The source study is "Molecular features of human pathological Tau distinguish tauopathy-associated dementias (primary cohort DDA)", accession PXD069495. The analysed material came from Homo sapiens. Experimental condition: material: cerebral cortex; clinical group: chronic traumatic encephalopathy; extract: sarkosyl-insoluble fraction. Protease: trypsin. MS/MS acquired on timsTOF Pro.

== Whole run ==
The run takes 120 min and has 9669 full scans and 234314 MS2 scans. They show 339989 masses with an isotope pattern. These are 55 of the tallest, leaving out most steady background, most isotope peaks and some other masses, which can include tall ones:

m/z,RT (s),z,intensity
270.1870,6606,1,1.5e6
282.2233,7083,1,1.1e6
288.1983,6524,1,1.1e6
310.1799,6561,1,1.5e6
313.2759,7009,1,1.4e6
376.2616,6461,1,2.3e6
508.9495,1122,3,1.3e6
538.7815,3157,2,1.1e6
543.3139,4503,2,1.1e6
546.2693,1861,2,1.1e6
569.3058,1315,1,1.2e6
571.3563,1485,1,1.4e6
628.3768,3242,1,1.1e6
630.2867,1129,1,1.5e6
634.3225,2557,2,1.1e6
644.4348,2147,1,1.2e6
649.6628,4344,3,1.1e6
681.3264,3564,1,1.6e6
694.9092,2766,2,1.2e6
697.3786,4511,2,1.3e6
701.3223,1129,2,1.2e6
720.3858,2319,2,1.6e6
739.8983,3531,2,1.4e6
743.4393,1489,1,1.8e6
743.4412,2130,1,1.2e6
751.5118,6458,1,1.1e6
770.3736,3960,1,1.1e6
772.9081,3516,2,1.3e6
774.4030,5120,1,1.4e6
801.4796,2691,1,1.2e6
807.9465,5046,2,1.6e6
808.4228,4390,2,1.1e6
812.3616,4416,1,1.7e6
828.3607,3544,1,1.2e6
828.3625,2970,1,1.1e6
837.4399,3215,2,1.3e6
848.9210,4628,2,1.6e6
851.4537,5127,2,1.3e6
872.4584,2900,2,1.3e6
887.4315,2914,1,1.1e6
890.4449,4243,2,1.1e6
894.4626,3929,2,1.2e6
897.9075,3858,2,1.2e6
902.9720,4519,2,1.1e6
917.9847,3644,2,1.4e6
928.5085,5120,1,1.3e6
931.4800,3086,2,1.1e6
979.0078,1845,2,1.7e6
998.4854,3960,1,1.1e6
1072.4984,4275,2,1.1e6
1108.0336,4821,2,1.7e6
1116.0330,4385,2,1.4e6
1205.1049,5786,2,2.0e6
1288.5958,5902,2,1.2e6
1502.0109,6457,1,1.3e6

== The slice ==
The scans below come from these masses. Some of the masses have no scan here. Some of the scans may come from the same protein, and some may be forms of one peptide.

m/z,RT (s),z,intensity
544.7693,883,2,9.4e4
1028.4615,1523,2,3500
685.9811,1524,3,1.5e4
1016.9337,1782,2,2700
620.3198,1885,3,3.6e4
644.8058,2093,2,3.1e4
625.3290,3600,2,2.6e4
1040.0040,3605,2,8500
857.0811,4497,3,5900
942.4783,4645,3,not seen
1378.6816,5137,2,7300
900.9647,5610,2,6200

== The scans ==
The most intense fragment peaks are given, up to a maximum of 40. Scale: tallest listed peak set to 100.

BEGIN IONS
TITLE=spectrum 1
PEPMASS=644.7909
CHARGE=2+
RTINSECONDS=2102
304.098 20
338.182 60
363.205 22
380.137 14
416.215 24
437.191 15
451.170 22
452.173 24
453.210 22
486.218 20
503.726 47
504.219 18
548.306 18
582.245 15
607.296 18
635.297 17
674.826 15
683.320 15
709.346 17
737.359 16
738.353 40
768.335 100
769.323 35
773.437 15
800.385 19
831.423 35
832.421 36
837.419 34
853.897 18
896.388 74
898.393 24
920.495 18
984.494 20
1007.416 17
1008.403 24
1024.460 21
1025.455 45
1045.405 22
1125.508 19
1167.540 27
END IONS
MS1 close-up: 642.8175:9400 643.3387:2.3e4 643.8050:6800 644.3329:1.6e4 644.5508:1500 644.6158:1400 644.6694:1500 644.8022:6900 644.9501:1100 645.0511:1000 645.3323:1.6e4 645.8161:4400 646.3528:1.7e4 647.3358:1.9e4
Likeliest peptide: YTQQWEDYR
Certainty: very high, 99%
Assigned peaks:
- 338.182: y2 +YR
- 453.210: y3 +D
- 582.245: y4 +E
- 768.335: y5 +W
- 896.388: y6 +Q
- 1024.460: y7 +Q
- 1125.508: y8 +T
- 1007.416: y7-NH3
- 503.726: y7-H2O++
- 504.219: b4-NH3

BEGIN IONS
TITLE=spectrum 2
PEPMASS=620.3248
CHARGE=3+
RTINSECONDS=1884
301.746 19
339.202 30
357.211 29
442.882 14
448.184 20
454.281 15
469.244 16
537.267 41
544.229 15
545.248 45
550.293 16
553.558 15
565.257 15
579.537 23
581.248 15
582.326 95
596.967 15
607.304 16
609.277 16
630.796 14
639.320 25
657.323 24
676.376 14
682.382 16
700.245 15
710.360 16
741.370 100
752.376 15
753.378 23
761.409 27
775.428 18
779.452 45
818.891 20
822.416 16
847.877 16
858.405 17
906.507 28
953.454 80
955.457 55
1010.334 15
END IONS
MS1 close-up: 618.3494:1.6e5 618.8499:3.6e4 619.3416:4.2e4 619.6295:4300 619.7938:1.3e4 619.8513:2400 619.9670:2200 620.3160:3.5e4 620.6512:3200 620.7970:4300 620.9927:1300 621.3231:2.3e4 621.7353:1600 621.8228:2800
Likeliest peptide: DKLPQPVQPDPVSHC[+71.0371]K
Certainty: high, 90%
Assigned peaks:
- 545.248: y4
- 741.370: y6 +PV
- 953.454: y8 +PD
- 639.320: y11++ +PVQ
- 357.211: b3 +DKL
- 582.326: b5 +PQ
- 906.507: b8 +PVQ
- 630.796: y11-NH3++
- 339.202: b3-H2O
- 761.409: b7-NH3
- 537.267: int(PVQPD)

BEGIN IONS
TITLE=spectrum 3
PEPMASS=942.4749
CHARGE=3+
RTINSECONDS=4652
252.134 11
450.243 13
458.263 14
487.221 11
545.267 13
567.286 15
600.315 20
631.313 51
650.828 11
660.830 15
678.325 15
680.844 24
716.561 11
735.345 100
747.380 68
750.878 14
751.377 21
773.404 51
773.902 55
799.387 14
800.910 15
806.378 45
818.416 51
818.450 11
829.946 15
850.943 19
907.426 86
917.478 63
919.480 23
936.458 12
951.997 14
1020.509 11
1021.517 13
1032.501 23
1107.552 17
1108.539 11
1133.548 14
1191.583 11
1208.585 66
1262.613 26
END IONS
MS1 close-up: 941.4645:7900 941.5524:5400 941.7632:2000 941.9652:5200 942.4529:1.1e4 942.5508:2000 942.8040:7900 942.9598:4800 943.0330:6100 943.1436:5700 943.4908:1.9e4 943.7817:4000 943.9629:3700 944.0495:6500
Likeliest peptide: SRQDLFAVDTQVGTVTSLTAGGSGGSWK
Certainty: very high, 99%
Assigned peaks:
- 678.325: y7
- 735.345: y8 +G
- 806.378: y9 +A
- 907.426: y10 +T
- 1020.509: y11 +L
- 1107.552: y12 +S
- 1208.585: y13 +T
- 487.221: b4
- 600.315: b5 +L
- 747.380: b6 +F
- 818.416: b7 +A
- 917.478: b8 +V
- 1032.501: b9 +D
- 1133.548: b10 +T
- 567.286: b10++
- 631.313: b11++ +Q
- 680.844: b12++ +V
- 545.267: y12-H2O++
- 1191.583: y13-NH3
- 773.902: y17-H2O++
- 450.243: b8-H2O++
- 750.878: b14-H2O++
- 751.377: b14-NH3++
- 800.910: b15-NH3++
- 850.943: b16-H2O++
- 936.458: p-H2O+++
- 1021.517: y11 13C

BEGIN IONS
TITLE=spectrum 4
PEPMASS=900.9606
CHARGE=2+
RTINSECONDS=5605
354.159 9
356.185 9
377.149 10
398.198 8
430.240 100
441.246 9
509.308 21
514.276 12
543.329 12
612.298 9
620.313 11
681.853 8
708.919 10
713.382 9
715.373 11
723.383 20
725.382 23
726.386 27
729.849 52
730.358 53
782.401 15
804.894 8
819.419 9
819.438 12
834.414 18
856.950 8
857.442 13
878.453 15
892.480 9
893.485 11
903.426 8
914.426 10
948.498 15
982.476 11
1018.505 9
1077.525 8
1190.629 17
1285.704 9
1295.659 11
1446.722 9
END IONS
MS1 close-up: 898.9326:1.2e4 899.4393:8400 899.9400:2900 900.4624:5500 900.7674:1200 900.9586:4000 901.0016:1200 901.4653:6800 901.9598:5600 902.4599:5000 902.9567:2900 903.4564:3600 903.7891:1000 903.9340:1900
Likeliest peptide: [+42.0106]-AELQQLQEFEIPTGR
Certainty: high, 90%
Assigned peaks:
- 430.240: y4
- 543.329: y5 +I
- 819.438: y7 +FE
- 723.383: y12++
- 356.185: b3 +[+42.0106]-AEL
- 612.298: b5 +QQ
- 725.382: b6 +L
- 982.476: b8 +QE

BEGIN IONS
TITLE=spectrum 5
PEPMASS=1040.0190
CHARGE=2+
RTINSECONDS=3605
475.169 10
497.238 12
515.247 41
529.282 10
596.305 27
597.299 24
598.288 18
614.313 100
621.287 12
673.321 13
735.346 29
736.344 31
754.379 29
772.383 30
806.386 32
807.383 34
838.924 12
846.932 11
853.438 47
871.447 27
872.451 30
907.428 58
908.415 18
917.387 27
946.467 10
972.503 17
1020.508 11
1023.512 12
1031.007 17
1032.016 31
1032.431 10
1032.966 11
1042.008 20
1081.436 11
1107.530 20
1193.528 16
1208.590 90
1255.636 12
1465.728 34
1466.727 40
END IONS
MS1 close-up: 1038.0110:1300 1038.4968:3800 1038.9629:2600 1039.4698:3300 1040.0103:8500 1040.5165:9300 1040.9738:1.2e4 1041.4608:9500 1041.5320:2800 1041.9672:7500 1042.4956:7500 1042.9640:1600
Against scan 3, this peptide measures about 746.38 Da lighter. Shared peaks include that scan's y8, y9, y10, y11, y12 and y13.
Likeliest peptide: AVDTQVGTVTSLTAGGSGGSWK
Certainty: high, 90%
Assigned peaks:
- 735.346: y8
- 806.386: y9 +A
- 907.428: y10 +T
- 1020.508: y11 +L
- 1107.530: y12 +S
- 1208.590: y13 +T
- 1465.728: y16 +GTV
- 846.932: y18++ +QV
- 515.247: b5
- 614.313: b6 +V
- 772.383: b8 +GT
- 871.447: b9 +V
- 972.503: b10 +T
- 946.467: y20-NH3++
- 497.238: b5-H2O
- 596.305: b6-H2O
- 754.379: b8-H2O
- 853.438: b9-H2O
- 1255.636: b13-H2O
- 1031.007: p-H2O++
- 872.451: b9 13C
- 1466.727: y16 13C

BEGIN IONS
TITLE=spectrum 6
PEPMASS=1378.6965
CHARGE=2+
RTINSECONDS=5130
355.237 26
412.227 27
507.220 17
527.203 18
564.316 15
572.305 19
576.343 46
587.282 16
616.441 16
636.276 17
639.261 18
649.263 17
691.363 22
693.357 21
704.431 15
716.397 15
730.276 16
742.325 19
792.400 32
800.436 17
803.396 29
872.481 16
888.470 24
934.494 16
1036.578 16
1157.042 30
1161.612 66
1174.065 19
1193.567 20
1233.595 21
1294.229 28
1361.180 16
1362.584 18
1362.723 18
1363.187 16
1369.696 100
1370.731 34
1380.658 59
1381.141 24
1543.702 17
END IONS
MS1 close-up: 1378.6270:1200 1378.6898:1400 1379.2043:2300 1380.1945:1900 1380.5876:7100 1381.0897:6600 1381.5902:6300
Likeliest peptide: AILLQYNTEDAYTVQQLTDSTQIK
Certainty: low, 60%
Assigned peaks:
- 576.343: y5
- 691.363: y6 +D
- 792.400: y7 +T
- 1161.612: y10 +QQL
- 888.470: y8-NH3
- 1369.696: p-H2O++
- 355.237: int(LLQ)
- 507.220: int(QYNT)

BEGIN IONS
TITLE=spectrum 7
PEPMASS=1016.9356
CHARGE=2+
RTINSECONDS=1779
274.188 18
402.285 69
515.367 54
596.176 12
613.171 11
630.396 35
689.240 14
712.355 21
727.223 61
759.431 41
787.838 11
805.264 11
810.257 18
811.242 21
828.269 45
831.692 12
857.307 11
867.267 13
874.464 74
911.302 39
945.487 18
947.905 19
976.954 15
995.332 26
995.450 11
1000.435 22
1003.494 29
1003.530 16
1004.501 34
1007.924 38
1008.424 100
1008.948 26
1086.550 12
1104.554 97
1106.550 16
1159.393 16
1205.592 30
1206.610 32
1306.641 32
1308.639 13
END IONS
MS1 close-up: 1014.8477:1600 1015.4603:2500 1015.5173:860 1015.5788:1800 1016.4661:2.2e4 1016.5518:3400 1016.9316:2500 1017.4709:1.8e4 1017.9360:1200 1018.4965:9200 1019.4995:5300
Likeliest peptide: GSTESC[+47.9847]NTTTEDEDLKVR
Certainty: moderate, 80%
Assigned peaks:
- 274.188: y2 +VR
- 402.285: y3 +K
- 515.367: y4 +L
- 630.396: y5 +D
- 759.431: y6 +E
- 874.464: y7 +D
- 1003.494: y8 +E
- 1104.554: y9 +T
- 1205.592: y10 +T
- 1306.641: y11 +T
- 613.171: b6
- 727.223: b7 +N
- 828.269: b8 +T
- 1159.393: b11 +TTE
- 1086.550: y9-H2O
- 810.257: b8-H2O
- 811.242: b8-NH3
- 911.302: b9-H2O
- 1007.924: p-H2O++
- 1008.424: p-NH3++
- 1004.501: y8 13C

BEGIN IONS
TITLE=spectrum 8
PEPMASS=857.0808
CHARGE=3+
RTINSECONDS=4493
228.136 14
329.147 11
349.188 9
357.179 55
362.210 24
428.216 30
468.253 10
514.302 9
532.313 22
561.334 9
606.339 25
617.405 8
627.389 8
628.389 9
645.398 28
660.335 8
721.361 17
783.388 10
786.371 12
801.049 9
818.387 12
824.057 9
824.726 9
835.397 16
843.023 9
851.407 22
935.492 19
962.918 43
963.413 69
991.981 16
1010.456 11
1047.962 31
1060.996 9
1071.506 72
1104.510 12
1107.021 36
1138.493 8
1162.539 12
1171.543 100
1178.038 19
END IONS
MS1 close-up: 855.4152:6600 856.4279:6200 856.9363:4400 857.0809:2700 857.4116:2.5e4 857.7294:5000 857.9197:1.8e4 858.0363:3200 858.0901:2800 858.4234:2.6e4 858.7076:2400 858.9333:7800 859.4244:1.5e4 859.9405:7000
Likeliest peptide: VQEAPIDEHWIIEC[+71.0371]NDGVFQR
Certainty: high, 90%
Assigned peaks:
- 606.339: y5
- 721.361: y6 +D
- 835.397: y7 +N
- 1138.493: y9 +EC[+71.0371]
- 1071.506: y17++
- 1107.021: y18++ +A
- 1171.543: y19++ +E
- 824.057: y20+++ +Q
- 228.136: b2 +VQ
- 357.179: b3 +E
- 428.216: b4 +A
- 818.387: y7-NH3
- 1162.539: y19-H2O++
- 851.407: p-NH3+++
- 329.147: int(QEA)

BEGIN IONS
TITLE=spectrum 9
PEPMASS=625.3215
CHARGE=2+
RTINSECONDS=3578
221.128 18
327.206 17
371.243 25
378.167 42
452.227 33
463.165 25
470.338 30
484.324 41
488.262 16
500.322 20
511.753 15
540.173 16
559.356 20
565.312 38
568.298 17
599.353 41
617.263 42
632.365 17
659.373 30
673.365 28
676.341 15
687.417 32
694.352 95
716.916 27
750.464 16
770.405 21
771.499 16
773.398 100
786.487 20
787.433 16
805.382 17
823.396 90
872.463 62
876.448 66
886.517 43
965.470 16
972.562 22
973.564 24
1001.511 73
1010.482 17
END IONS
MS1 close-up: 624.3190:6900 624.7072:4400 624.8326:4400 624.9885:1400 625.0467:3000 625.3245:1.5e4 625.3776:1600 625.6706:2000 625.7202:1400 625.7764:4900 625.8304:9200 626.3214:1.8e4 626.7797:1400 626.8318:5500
Likeliest peptide: TFEVC[+71.0371]DLPVR
Certainty: very high, 99%
Assigned peaks:
- 371.243: y3 +PVR
- 484.324: y4 +L
- 599.353: y5 +D
- 773.398: y6 +C[+71.0371]
- 872.463: y7 +V
- 1001.511: y8 +E
- 378.167: b3 +TFE
- 221.128: a2

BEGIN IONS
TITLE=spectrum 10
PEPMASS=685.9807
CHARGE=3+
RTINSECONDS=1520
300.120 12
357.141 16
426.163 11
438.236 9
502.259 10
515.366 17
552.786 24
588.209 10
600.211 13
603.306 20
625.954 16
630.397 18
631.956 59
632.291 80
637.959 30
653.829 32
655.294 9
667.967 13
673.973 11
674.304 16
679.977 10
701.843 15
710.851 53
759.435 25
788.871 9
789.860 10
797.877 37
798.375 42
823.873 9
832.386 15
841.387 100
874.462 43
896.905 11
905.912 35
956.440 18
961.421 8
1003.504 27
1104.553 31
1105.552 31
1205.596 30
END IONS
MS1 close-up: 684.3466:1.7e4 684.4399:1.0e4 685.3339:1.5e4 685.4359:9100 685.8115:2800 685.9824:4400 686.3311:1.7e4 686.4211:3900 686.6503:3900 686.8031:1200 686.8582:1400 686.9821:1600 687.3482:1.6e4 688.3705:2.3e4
Likeliest peptide: GSTESC[+71.0371]NTTTEDEDLKVR
Certainty: very high, 99%
Assigned peaks:
- 515.366: y4
- 630.397: y5 +D
- 759.435: y6 +E
- 874.462: y7 +D
- 1003.504: y8 +E
- 502.259: y8++
- 1104.553: y9 +T
- 552.786: y9++
- 1205.596: y10 +T
- 603.306: y10++
- 653.829: y11++ +T
- 710.851: y12++ +N
- 797.877: y13++ +C[+71.0371]
- 841.387: y14++ +S
- 905.912: y15++ +E
- 956.440: y16++ +T
- 637.959: y16+++
- 701.843: y12-H2O++
- 788.871: y13-H2O++
- 832.386: y14-H2O++
- 896.905: y15-H2O++
- 357.141: b4-H2O
- 679.977: p-H2O+++
- 798.375: y13++ 13C
- 1105.552: y9 13C

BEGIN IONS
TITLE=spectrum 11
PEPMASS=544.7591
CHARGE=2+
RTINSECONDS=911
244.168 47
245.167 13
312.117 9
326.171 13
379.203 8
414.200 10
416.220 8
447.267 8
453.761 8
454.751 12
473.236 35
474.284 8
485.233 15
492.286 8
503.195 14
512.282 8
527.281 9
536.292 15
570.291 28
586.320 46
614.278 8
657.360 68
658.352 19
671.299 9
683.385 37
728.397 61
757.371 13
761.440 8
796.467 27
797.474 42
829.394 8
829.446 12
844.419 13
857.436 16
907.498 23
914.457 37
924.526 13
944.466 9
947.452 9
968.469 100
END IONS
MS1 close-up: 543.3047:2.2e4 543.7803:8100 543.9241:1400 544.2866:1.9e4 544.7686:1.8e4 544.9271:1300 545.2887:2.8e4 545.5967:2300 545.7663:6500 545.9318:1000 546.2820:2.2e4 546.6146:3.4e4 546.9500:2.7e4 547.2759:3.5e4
Likeliest peptide: C[+71.0371]GEAALNDPK
Certainty: very high, 99%
Assigned peaks:
- 244.168: y2 +PK
- 473.236: y4 +ND
- 586.320: y5 +L
- 657.360: y6 +A
- 728.397: y7 +A
- 857.436: y8 +E
- 914.457: y9 +G
- 503.195: b5
- 414.200: int(ALND)

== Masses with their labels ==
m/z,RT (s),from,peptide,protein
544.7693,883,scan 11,C[+71.0371]GEAALNDPK,CUL1
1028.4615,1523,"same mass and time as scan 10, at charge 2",GSTESC[+71.0371]NTTTEDEDLKVR,CAMK2G
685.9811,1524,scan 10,GSTESC[+71.0371]NTTTEDEDLKVR,CAMK2G
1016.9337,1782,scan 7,GSTESC[+47.9847]NTTTEDEDLKVR (uncertain),"CAMK2G, if the peptide is right"
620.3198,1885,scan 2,DKLPQPVQPDPVSHC[+71.0371]K,ITGB1
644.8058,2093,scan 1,YTQQWEDYR,CUL1
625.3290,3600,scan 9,TFEVC[+71.0371]DLPVR,COPB2
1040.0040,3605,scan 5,AVDTQVGTVTSLTAGGSGGSWK,APEH
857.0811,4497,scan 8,VQEAPIDEHWIIEC[+71.0371]NDGVFQR,GAMT
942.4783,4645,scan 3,SRQDLFAVDTQVGTVTSLTAGGSGGSWK,APEH
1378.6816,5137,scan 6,AILLQYNTEDAYTVQQLTDSTQIK (uncertain),"CUL1, if the peptide is right"
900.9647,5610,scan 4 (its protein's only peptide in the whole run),[+42.0106]-AELQQLQEFEIPTGR,ABI3 (rests on one peptide)

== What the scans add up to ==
- Scans 1 and 11: 2 peptides of Cullin-1 (CUL1, Q13616). These scans cover residues 119-127 and 355-364 of its 776 residues. Scan 6 may belong here too.
- Scans 3 and 5: 2 peptides of Acylamino-acid-releasing enzyme (APEH, P13798). These scans cover residues 384-411 of its 732 residues.